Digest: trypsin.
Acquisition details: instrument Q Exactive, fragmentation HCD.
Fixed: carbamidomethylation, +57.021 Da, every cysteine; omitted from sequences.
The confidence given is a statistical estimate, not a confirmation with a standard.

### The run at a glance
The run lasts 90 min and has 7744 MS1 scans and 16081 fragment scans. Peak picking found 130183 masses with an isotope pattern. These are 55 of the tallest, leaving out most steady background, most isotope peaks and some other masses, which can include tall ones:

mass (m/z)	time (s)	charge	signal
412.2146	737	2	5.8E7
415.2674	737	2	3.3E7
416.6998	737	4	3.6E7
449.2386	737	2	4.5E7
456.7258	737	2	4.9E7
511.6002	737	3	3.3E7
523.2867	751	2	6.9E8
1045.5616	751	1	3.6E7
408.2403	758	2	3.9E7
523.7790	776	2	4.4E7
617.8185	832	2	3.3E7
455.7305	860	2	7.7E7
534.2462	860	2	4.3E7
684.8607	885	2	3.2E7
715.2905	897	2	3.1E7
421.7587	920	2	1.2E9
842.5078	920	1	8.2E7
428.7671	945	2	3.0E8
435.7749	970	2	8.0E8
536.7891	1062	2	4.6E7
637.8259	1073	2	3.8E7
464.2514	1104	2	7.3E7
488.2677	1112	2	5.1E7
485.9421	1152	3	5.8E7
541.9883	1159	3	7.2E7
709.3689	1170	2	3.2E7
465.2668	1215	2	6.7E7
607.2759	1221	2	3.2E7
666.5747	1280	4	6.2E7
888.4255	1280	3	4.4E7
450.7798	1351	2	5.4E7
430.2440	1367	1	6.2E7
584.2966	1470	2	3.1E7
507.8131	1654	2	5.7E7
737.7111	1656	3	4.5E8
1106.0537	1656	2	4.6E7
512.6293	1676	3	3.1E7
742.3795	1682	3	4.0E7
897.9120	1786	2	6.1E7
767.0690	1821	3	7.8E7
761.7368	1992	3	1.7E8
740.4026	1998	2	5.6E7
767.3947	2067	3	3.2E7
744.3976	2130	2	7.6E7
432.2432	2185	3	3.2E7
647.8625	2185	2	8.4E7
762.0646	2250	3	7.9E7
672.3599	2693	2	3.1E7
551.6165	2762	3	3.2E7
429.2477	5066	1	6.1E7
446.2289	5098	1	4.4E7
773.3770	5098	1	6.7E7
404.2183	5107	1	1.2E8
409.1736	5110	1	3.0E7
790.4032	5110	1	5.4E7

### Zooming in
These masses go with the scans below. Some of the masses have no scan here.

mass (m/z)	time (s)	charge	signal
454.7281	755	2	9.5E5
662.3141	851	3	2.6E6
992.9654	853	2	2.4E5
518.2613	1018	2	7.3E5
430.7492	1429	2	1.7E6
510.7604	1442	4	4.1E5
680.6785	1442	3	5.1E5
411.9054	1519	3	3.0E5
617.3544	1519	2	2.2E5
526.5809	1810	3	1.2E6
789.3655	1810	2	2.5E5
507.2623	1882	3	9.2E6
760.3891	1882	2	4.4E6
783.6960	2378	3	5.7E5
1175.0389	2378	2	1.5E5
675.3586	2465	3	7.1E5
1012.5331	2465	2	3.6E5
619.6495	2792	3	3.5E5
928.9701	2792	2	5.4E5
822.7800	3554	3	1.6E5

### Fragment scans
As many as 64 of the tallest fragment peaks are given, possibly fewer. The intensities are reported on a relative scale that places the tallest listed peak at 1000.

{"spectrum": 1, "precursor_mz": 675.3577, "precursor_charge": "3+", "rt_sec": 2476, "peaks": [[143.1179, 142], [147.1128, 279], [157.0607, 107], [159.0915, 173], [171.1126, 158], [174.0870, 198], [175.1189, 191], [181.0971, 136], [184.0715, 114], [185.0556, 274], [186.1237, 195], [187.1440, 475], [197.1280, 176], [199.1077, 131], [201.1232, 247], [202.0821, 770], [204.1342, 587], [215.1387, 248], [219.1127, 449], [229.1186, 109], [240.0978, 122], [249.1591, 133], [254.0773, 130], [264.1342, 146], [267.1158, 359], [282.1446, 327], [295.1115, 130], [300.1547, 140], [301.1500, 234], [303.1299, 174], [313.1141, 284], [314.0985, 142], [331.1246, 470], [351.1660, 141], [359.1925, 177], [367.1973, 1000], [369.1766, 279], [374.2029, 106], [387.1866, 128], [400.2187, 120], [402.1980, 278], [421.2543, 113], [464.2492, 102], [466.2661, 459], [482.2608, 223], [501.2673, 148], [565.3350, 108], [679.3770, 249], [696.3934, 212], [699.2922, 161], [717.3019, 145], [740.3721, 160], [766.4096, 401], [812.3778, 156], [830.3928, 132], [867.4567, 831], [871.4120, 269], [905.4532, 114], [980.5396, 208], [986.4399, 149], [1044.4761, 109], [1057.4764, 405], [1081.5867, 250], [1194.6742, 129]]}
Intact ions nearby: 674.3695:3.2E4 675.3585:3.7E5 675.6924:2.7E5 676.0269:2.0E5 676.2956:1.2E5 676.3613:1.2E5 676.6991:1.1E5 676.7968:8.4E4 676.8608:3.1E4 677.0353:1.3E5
Labelled peaks: 147.1128 -> y1 +K, 204.1342 -> y2 +G, 367.1973 -> y3 +Y, 466.2661 -> y4 +V, 565.3350 -> y5 +V, 679.3770 -> y6 +N, 766.4096 -> y7 +S, 867.4567 -> y8 +T, 980.5396 -> y9 +I, 1081.5867 -> y10 +T, 1194.6742 -> y11 +L, 202.0821 -> b2 +NS, 331.1246 -> b3 +E, 717.3019 -> b7, 830.3928 -> b8 +I, 186.1237 -> y2-H2O, 482.2608 -> y9-NH3(2+), 184.0715 -> b2-H2O, 185.0556 -> b2-NH3, 313.1141 -> b3-H2O, 314.0985 -> b3-NH3, 699.2922 -> b7-H2O, 812.3778 -> b8-H2O, 174.0870 -> a2, 303.1299 -> a3, 171.1126 -> int PT-CO, 181.0971 -> int PT-H2O, 187.1440 -> int LT-CO, 197.1280 -> int LT-H2O, 199.1077 -> int PT, 201.1232 -> int SI, 215.1387 -> int LT, 282.1446 -> int PTT-H2O, 300.1547 -> int PTT, 301.1500 -> int SNV, 387.1866 -> int PTTS, 400.2187 -> int SNVV, 402.1980 -> int TSNV
Match: NSEPTTSILTITSNVVYGK 99%

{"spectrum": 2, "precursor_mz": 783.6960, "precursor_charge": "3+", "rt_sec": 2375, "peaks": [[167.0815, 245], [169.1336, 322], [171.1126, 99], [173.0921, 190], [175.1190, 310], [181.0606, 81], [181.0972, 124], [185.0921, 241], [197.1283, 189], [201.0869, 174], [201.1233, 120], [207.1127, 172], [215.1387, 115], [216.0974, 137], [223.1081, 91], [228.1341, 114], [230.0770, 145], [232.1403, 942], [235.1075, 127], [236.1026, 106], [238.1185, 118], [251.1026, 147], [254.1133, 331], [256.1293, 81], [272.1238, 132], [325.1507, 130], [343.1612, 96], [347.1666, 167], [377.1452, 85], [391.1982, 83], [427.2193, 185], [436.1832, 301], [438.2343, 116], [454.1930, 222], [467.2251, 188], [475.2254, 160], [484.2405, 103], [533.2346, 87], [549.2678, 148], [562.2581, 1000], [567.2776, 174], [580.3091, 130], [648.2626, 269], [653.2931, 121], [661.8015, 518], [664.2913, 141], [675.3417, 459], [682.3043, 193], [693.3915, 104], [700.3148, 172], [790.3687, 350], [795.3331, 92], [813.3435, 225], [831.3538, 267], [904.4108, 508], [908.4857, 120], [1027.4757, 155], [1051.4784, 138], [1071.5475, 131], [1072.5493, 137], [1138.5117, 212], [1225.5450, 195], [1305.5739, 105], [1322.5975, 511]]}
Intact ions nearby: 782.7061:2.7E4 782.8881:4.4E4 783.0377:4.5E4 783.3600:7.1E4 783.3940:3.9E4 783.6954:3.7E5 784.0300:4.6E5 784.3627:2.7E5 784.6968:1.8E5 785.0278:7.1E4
Labelled peaks: 175.1190 -> y1 +R, 232.1403 -> y2 +G, 347.1666 -> y3 +D, 475.2254 -> y4 +Q, 238.1185 -> y4(2+), 562.2581 -> y5 +S, 675.3417 -> y6 +I, 790.3687 -> y7 +D, 904.4108 -> y8 +N, 1051.4784 -> y9 +F, 1138.5117 -> y10 +S, 1225.5450 -> y11 +S, 1322.5975 -> y12 +P, 661.8015 -> y12(2+), 700.3148 -> b7, 831.3538 -> b8 +M, 1027.4757 -> b10 +PV, 1305.5739 -> y12-NH3, 653.2931 -> y12-NH3(2+), 454.1930 -> b5-H2O, 567.2776 -> b6-H2O, 682.3043 -> b7-H2O, 813.3435 -> b8-H2O, 167.0815 -> int PS-H2O, 169.1336 -> int PV-CO, 185.0921 -> int PS, 197.1283 -> int PV, 201.1233 -> int IS, 207.1127 -> int SF-CO, 215.1387 -> int TL, 216.0974 -> int SQ, 230.0770 -> int ND, 235.1075 -> int SF, 254.1133 -> int PSS-H2O, 256.1293 -> int GPT, 272.1238 -> int PSS, 343.1612 -> int NDI, 377.1452 -> int FND, 427.2193 -> int PTLD, 436.1832 -> int SSFN, 533.2346 -> int PSSFN, 648.2626 -> int PSSFND
Match: ESGPTLDMPVPSSFNDISQDGR 99%

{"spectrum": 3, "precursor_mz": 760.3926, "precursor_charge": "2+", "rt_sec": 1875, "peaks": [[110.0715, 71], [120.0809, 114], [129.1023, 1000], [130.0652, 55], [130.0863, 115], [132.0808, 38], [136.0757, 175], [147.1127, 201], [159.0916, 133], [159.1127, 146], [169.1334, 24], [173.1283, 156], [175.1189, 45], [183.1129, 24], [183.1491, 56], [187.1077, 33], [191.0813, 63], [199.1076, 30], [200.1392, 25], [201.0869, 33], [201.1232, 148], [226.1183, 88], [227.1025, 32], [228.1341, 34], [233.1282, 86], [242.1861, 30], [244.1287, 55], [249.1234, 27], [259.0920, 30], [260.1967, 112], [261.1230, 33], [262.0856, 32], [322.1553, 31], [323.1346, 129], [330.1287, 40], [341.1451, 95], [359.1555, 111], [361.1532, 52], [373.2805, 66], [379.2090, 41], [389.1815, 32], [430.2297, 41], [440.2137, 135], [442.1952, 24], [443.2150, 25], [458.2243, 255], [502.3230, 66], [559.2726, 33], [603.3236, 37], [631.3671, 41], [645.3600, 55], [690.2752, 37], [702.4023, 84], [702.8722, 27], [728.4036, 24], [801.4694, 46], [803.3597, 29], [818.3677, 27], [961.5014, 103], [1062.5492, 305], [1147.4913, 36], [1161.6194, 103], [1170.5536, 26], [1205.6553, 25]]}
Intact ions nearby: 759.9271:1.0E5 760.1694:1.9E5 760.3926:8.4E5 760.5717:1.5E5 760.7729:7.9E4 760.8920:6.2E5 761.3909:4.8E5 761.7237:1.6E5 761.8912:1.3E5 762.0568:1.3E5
Labelled peaks: 147.1127 -> y1 +K, 260.1967 -> y2 +L, 373.2805 -> y3 +L, 502.3230 -> y4 +E, 631.3671 -> y5 +E, 702.4023 -> y6 +A, 801.4694 -> y7 +V, 961.5014 -> y8 +C, 1062.5492 -> y9 +T, 1161.6194 -> y10 +V, 645.3600 -> y11(2+) +K, 702.8722 -> y12(2+) +D, 359.1555 -> b3 +DDK, 458.2243 -> b4 +V, 559.2726 -> b5 +T, 818.3677 -> b7 +CV, 1147.4913 -> b10 +AEE, 129.1023 -> y1-H2O, 130.0863 -> y1-NH3, 242.1861 -> y2-H2O, 341.1451 -> b3-H2O, 440.2137 -> b4-H2O, 430.2297 -> a4, 330.1287 -> int AEE, 361.1532 -> int VTC, 443.2150 -> int AEEL
Match: DDKVTCVAEELLK 99%

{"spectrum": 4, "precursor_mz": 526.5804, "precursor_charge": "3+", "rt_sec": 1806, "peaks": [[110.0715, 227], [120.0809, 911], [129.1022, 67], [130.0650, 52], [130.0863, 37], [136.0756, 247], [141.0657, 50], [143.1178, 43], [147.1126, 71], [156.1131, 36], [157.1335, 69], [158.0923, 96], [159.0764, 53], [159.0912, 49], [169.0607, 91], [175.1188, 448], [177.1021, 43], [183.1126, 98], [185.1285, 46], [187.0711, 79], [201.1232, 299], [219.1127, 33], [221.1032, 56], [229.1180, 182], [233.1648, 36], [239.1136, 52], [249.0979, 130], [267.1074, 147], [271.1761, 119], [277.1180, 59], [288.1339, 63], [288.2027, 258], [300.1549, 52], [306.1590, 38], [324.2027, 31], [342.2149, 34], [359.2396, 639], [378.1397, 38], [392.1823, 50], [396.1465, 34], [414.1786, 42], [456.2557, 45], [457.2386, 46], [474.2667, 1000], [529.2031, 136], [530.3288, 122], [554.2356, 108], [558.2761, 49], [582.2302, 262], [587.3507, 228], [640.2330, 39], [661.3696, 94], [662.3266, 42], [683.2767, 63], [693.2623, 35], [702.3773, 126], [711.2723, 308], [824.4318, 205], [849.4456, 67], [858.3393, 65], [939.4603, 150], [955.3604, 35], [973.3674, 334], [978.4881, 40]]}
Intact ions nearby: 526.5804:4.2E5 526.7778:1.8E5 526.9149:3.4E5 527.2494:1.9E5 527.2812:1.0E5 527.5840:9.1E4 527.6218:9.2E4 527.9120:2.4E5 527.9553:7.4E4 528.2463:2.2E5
Labelled peaks: 175.1188 -> y1 +R, 288.2027 -> y2 +L, 359.2396 -> y3 +A, 474.2667 -> y4 +D, 587.3507 -> y5 +I, 702.3773 -> y6 +D, 849.4456 -> y7 +F, 978.4881 -> y8 +E, 558.2761 -> y9(2+) +H, 187.0711 -> b2 +EG, 158.0923 -> y1-NH3, 271.1761 -> y2-NH3, 342.2149 -> y3-NH3, 456.2557 -> y4-H2O, 457.2386 -> y4-NH3, 169.0607 -> b2-H2O, 582.2302 -> b5-H2O, 711.2723 -> b6-H2O, 858.3393 -> b7-H2O, 973.3674 -> b8-H2O, 159.0764 -> a2, 157.1335 -> int AL-CO, 185.1285 -> int AL, 201.1232 -> int DI-CO, 229.1180 -> int DI, 239.1136 -> int EH-CO, 249.0979 -> int EH-H2O, 267.1074 -> int EH, 277.1180 -> int FE, 300.1549 -> int IDA, 414.1786 -> int FEH, 529.2031 -> int HEFD, 110.0715 -> Imm-H, 120.0809 -> Imm-F
Match: EGFEHEFDIDALR 99%

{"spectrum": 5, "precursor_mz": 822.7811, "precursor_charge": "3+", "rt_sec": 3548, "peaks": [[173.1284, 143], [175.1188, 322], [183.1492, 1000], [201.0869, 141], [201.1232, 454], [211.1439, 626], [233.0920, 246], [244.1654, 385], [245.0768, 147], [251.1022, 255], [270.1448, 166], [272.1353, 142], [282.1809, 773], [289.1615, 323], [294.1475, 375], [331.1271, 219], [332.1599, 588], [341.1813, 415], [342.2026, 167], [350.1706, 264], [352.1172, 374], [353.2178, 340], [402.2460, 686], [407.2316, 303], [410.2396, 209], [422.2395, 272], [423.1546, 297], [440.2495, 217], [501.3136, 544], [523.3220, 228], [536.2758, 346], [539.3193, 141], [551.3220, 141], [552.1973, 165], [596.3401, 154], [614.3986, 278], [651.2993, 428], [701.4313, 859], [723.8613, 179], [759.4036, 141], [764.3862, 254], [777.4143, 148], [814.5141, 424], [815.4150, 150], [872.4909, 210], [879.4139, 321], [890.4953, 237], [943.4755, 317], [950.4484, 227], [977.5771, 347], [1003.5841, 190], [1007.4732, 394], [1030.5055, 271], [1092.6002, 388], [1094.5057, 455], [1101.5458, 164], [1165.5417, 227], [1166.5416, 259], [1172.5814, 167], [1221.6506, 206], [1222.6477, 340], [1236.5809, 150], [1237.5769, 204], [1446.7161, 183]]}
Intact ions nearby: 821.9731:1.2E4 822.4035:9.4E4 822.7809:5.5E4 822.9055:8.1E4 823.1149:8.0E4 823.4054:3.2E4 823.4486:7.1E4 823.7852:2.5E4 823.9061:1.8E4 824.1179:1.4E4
Labelled peaks: 294.1475 -> y2 +M[+15.9949]K, 407.2316 -> y3 +L, 536.2758 -> y4 +E, 651.2993 -> y5 +D, 764.3862 -> y6 +I, 879.4139 -> y7 +D, 950.4484 -> y8 +A, 1007.4732 -> y9 +G, 1094.5057 -> y10 +S, 1165.5417 -> y11 +A, 1236.5809 -> y12 +A, 1446.7161 -> y14 +PI, 723.8613 -> y14(2+), 251.1022 -> b2 +YS, 350.1706 -> b3 +V, 815.4150 -> y7-CH4SO, 943.4755 -> y9-CH4SO, 1030.5055 -> y10-CH4SO, 1101.5458 -> y11-CH4SO, 1172.5814 -> y12-CH4SO, 233.0920 -> b2-H2O, 332.1599 -> b3-H2O, 282.1809 -> int PIA, 331.1271 -> int SGAD, 353.2178 -> int PIAA, 440.2495 -> int PIAAS, 1166.5416 -> y11 13C, 1237.5769 -> y12 13C
Match: YSVLTAVGLLPIAASGADIDELM[+15.9949]K at M+3 99%

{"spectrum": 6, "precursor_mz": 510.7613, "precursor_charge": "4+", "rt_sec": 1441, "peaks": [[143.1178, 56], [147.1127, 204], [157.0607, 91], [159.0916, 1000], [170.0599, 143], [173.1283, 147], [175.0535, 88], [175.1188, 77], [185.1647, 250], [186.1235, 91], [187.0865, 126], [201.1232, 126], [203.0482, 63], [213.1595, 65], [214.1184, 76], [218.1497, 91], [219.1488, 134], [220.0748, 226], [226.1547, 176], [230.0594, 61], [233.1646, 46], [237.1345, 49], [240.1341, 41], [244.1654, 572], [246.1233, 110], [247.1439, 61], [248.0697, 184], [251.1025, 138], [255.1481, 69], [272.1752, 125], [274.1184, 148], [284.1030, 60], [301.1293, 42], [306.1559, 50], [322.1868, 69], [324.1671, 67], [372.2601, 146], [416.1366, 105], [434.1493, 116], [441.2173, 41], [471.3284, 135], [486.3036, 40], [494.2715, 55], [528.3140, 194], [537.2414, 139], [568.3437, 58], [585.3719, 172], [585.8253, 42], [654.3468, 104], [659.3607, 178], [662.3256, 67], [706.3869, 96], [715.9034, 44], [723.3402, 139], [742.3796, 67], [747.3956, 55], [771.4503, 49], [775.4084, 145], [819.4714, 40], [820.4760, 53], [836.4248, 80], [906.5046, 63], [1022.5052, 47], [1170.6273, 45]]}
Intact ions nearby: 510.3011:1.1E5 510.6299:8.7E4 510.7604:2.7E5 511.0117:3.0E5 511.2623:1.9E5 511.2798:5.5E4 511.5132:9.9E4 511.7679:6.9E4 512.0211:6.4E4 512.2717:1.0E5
Labelled peaks: 147.1127 -> y1 +K, 244.1654 -> y2 +P, 372.2601 -> y3 +K, 471.3284 -> y4 +V, 585.3719 -> y5 +N, 771.4503 -> y6 +W, 1170.6273 -> y10, 654.3468 -> y11(2+) +H, 747.3956 -> y13(2+) +SV, 248.0697 -> b2 +CS, 434.1493 -> b3 +W, 226.1547 -> y2-H2O, 568.3437 -> y5-NH3, 230.0594 -> b2-H2O, 416.1366 -> b3-H2O, 220.0748 -> a2, 173.1283 -> int IS-CO, 186.1235 -> int NV-CO, 201.1232 -> int IS, 214.1184 -> int NV, 237.1345 -> int VH, 246.1233 -> int SW-CO, 274.1184 -> int SW, 301.1293 -> int WN, 306.1559 -> int SVH-H2O, 324.1671 -> int SVH, 159.0916 -> Imm-W
Match: CSWISVHGLNDWNVKPK 99%

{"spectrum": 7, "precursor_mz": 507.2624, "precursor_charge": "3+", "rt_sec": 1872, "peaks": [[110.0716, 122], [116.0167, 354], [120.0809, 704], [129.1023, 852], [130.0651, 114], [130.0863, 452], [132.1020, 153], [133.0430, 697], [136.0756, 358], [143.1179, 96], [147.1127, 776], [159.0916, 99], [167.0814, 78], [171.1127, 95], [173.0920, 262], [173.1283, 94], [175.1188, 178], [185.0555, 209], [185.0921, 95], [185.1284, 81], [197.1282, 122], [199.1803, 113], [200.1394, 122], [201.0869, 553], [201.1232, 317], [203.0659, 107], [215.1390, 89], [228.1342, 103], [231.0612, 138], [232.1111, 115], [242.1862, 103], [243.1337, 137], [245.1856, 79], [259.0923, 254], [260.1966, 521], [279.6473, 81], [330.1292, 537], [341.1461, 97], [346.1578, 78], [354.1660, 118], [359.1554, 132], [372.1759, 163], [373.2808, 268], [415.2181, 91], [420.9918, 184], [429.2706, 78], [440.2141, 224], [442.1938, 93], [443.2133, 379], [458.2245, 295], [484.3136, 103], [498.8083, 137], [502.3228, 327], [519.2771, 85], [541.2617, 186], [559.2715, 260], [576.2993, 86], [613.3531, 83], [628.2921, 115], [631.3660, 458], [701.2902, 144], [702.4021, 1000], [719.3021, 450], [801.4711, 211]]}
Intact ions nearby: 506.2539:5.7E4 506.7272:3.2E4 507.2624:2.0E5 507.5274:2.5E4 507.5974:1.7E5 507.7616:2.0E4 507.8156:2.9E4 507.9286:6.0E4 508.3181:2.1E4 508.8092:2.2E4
Same neutral mass as scan 3, in a different charge state and at about the same time. Shared peaks include scan 3's b5, y1, y2, y3, y4, y5, y6 and y7.
Labelled peaks: 147.1127 -> y1 +K, 260.1966 -> y2 +L, 373.2808 -> y3 +L, 502.3228 -> y4 +E, 631.3660 -> y5 +E, 702.4021 -> y6 +A, 801.4711 -> y7 +V, 231.0612 -> b2 +DD, 359.1554 -> b3 +K, 458.2245 -> b4 +V, 559.2715 -> b5 +T, 719.3021 -> b6 +C, 129.1023 -> y1-H2O, 130.0863 -> y1-NH3, 242.1862 -> y2-H2O, 484.3136 -> y4-H2O, 613.3531 -> y5-H2O, 341.1461 -> b3-H2O, 440.2141 -> b4-H2O, 541.2617 -> b5-H2O, 701.2902 -> b6-H2O, 203.0659 -> a2, 143.1179 -> int VA-CO, 171.1127 -> int VA, 173.0920 -> int AE-CO, 173.1283 -> int VT-CO, 201.0869 -> int AE, 201.1232 -> int VT, 215.1390 -> int EL-CO, 243.1337 -> int EL, 259.0923 -> int EE, 330.1292 -> int AEE, 354.1660 -> int EEL-H2O, 372.1759 -> int EEL, 443.2133 -> int AEEL, 133.0430 -> Imm-C(cam)
Match: DDKVTCVAEELLK 99%

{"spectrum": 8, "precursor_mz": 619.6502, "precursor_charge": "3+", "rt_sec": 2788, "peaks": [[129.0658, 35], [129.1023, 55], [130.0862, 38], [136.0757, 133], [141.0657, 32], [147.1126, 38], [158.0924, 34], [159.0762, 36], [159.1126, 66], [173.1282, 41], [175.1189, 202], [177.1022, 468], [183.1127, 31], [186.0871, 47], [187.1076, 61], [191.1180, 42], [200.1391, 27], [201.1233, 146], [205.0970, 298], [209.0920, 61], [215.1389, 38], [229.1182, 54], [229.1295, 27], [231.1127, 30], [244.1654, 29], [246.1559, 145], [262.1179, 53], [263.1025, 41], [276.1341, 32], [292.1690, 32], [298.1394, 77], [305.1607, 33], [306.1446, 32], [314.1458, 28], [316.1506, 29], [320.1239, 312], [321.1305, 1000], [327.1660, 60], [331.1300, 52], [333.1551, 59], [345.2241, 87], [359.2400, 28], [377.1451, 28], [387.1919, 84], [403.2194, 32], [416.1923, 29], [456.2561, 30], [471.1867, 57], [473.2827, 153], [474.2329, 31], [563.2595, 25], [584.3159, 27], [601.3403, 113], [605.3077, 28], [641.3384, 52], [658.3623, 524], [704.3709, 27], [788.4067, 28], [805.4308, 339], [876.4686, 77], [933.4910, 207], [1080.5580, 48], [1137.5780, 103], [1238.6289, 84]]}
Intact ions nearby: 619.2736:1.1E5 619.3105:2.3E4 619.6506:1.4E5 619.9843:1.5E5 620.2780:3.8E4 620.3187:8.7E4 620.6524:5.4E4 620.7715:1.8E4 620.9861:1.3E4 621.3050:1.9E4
Labelled peaks: 175.1189 -> y1 +R, 246.1559 -> y2 +A, 345.2241 -> y3 +V, 473.2827 -> y4 +Q, 601.3403 -> y5 +Q, 658.3623 -> y6 +G, 805.4308 -> y7 +F, 403.2194 -> y7(2+), 876.4686 -> y8 +A, 933.4910 -> y9 +G, 1080.5580 -> y10 +F, 1137.5780 -> y11 +G, 1238.6289 -> y12 +T, 205.0970 -> b2 +GF, 320.1239 -> b3 +D, 158.0924 -> y1-NH3, 229.1295 -> y2-NH3, 456.2561 -> y4-NH3, 584.3159 -> y5-NH3, 641.3384 -> y6-NH3, 788.4067 -> y7-NH3, 177.1022 -> a2, 129.0658 -> int GA, 141.0657 -> int TG-H2O, 159.0762 -> int TG, 159.1126 -> int SV-CO, 173.1282 -> int LS-CO, 183.1127 -> int LS-H2O, 186.0871 -> int GQ, 187.1076 -> int SV, 201.1233 -> int LS, 229.1182 -> int DL, 262.1179 -> int GFG, 263.1025 -> int FD, 276.1341 -> int FGA, 298.1394 -> int DLS-H2O, 306.1446 -> int TGF, 314.1458 -> int GQQ, 316.1506 -> int DLS, 333.1551 -> int FGQ
Match: GFDLSVTGFGAFGQQVAR 99%

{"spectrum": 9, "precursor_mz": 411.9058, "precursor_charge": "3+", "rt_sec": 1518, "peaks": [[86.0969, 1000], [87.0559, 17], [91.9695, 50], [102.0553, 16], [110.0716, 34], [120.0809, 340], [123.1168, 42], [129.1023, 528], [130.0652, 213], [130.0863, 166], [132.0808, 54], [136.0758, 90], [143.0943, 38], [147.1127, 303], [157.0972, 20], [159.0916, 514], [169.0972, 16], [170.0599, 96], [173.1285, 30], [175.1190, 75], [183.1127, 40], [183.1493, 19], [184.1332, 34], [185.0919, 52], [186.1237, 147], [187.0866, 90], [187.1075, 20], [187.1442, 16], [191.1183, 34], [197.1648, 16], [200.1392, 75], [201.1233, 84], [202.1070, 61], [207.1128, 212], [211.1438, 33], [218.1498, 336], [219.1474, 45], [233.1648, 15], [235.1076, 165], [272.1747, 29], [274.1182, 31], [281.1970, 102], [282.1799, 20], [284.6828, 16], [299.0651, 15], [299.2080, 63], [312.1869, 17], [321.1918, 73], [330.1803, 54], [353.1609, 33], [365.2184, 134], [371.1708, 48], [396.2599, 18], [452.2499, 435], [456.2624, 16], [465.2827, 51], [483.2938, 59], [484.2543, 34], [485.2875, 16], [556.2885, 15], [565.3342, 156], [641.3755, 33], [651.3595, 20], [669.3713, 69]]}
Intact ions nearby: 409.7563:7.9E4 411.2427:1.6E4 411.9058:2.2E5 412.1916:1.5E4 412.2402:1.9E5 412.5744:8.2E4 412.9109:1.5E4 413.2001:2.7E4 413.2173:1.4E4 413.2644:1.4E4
Labelled peaks: 147.1127 -> y1 +K, 218.1498 -> y2 +A, 365.2184 -> y3 +F, 183.1127 -> y3(2+), 452.2499 -> y4 +S, 565.3342 -> y5 +I, 186.1237 -> b2 +GK, 299.2080 -> b3 +L, 396.2599 -> b4 +P, 483.2938 -> b5 +S, 669.3713 -> b6 +W, 129.1023 -> y1-H2O, 130.0863 -> y1-NH3, 200.1392 -> y2-H2O, 201.1233 -> y2-NH3, 169.0972 -> b2-NH3, 281.1970 -> b3-H2O, 282.1799 -> b3-NH3, 465.2827 -> b5-H2O, 651.3595 -> b6-H2O, 641.3755 -> a6, 157.0972 -> int PS-CO, 183.1493 -> int LP-CO, 185.0919 -> int PS, 207.1128 -> int SF-CO, 211.1438 -> int LP, 235.1076 -> int SF, 274.1182 -> int SW, 353.1609 -> int PSW-H2O, 371.1708 -> int PSW, 484.2543 -> int LPSW, 86.0969 -> Imm-L/I, 120.0809 -> Imm-F, 159.0916 -> Imm-W
Match: GKLPSWISFAK 99%

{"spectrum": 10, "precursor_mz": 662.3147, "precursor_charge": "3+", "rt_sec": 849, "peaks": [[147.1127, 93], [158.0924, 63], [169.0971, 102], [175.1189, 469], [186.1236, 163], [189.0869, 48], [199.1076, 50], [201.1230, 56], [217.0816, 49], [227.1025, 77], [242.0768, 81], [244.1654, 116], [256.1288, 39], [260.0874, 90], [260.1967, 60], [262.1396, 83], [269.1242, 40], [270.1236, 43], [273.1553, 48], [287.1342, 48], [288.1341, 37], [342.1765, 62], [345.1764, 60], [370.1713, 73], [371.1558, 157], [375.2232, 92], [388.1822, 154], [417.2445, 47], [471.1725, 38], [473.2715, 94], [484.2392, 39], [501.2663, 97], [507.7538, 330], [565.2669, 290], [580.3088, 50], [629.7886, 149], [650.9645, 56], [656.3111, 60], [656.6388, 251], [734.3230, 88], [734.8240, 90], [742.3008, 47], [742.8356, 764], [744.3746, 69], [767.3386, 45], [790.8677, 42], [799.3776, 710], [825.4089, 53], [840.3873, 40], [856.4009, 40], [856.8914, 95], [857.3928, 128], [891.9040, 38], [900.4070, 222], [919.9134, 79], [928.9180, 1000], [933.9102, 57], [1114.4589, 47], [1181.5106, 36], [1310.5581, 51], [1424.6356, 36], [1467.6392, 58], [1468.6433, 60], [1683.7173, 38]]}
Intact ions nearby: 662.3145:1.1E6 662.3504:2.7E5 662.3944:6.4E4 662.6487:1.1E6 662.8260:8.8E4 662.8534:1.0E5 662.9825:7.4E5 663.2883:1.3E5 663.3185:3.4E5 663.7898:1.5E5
Labelled peaks: 175.1189 -> y1 +R, 417.2445 -> y3 +LE, 580.3088 -> y4 +Y, 507.7538 -> y7(2+) +RDY, 565.2669 -> y8(2+) +D, 629.7886 -> y9(2+) +E, 742.8356 -> y11(2+) +PE, 799.3776 -> y12(2+) +I, 856.8914 -> y13(2+) +D, 900.4070 -> y14(2+) +S, 928.9180 -> y15(2+) +G, 186.1236 -> b2 +KG, 273.1553 -> b3 +S, 388.1822 -> b4 +D, 501.2663 -> b5 +I, 856.4009 -> b8 +PEE, 158.0924 -> y1-NH3, 287.1342 -> y2-NH3, 840.3873 -> y6-H2O, 1467.6392 -> y11-NH3, 734.3230 -> y11-NH3(2+), 790.8677 -> y12-NH3(2+), 919.9134 -> y15-H2O(2+), 169.0971 -> b2-NH3, 256.1288 -> b3-NH3, 370.1713 -> b4-H2O, 371.1558 -> b4-NH3, 484.2392 -> b5-NH3, 473.2715 -> a5, 656.3111 -> precursor-H2O(3+), 656.6388 -> precursor-NH3(3+), 199.1076 -> int PE-CO, 227.1025 -> int PE, 242.0768 -> int GSD-H2O, 260.0874 -> int GSD, 471.1725 -> int PEED, 742.3008 -> int PEEDRD, 734.8240 -> y11-NH3(2+) 13C, 857.3928 -> y13(2+) 13C, 1468.6433 -> y11-NH3 13C
Match: KGSDIPEEDRDYYLER 99%

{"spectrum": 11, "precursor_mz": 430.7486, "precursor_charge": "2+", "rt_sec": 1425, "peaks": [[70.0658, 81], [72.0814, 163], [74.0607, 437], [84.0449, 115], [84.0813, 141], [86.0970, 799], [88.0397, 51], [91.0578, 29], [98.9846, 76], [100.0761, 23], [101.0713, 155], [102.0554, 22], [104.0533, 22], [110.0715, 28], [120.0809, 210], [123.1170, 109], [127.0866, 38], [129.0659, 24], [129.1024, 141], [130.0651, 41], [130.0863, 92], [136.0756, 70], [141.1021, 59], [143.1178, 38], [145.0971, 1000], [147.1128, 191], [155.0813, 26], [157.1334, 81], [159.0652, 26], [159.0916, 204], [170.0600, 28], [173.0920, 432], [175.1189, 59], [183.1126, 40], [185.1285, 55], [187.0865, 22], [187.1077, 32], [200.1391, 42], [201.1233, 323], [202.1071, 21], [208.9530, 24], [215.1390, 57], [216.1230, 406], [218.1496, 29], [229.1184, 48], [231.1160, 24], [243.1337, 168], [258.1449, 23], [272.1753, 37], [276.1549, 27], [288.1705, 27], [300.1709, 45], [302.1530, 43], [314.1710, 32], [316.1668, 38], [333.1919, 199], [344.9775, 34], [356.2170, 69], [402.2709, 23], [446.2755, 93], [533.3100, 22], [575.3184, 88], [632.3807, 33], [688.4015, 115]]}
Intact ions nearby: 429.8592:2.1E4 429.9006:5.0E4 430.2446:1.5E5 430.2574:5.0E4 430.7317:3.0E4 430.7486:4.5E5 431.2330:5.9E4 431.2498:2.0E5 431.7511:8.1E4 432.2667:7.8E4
Labelled peaks: 147.1128 -> y1 +K, 333.1919 -> y2 +W, 446.2755 -> y3 +L, 575.3184 -> y4 +E, 688.4015 -> y5 +L, 173.0920 -> b2 +TA, 129.1024 -> y1-H2O, 130.0863 -> y1-NH3, 316.1668 -> y2-NH3, 155.0813 -> b2-H2O, 74.0607 -> a1, 145.0971 -> a2, 157.1334 -> int AL-CO, 185.1285 -> int AL, 215.1390 -> int LE-CO, 243.1337 -> int LE, 272.1753 -> int LW-CO, 300.1709 -> int LW, 314.1710 -> int ALE, 356.2170 -> int LEL, 84.0449 -> Imm-E-H2O, 84.0813 -> Imm-K-NH3, 86.0970 -> Imm-L/I, 102.0554 -> Imm-E, 159.0916 -> Imm-W
Match: TALELWK 99%

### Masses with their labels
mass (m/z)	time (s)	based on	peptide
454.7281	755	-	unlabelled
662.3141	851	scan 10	KGSDIPEEDRDYYLER
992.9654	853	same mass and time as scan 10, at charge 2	KGSDIPEEDRDYYLER
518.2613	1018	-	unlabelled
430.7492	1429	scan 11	TALELWK
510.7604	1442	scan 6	CSWISVHGLNDWNVKPK
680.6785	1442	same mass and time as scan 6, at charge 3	CSWISVHGLNDWNVKPK
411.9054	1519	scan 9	GKLPSWISFAK
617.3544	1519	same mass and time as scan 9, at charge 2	GKLPSWISFAK
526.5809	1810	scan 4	EGFEHEFDIDALR
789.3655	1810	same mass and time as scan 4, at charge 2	EGFEHEFDIDALR
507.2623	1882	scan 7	DDKVTCVAEELLK
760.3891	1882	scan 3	DDKVTCVAEELLK
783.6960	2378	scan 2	ESGPTLDMPVPSSFNDISQDGR
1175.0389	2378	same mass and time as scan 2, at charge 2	ESGPTLDMPVPSSFNDISQDGR
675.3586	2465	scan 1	NSEPTTSILTITSNVVYGK
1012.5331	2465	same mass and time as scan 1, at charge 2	NSEPTTSILTITSNVVYGK
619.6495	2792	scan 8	GFDLSVTGFGAFGQQVAR
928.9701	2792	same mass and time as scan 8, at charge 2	GFDLSVTGFGAFGQQVAR
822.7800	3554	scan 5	YSVLTAVGLLPIAASGADIDELM[+15.9949]K at M+3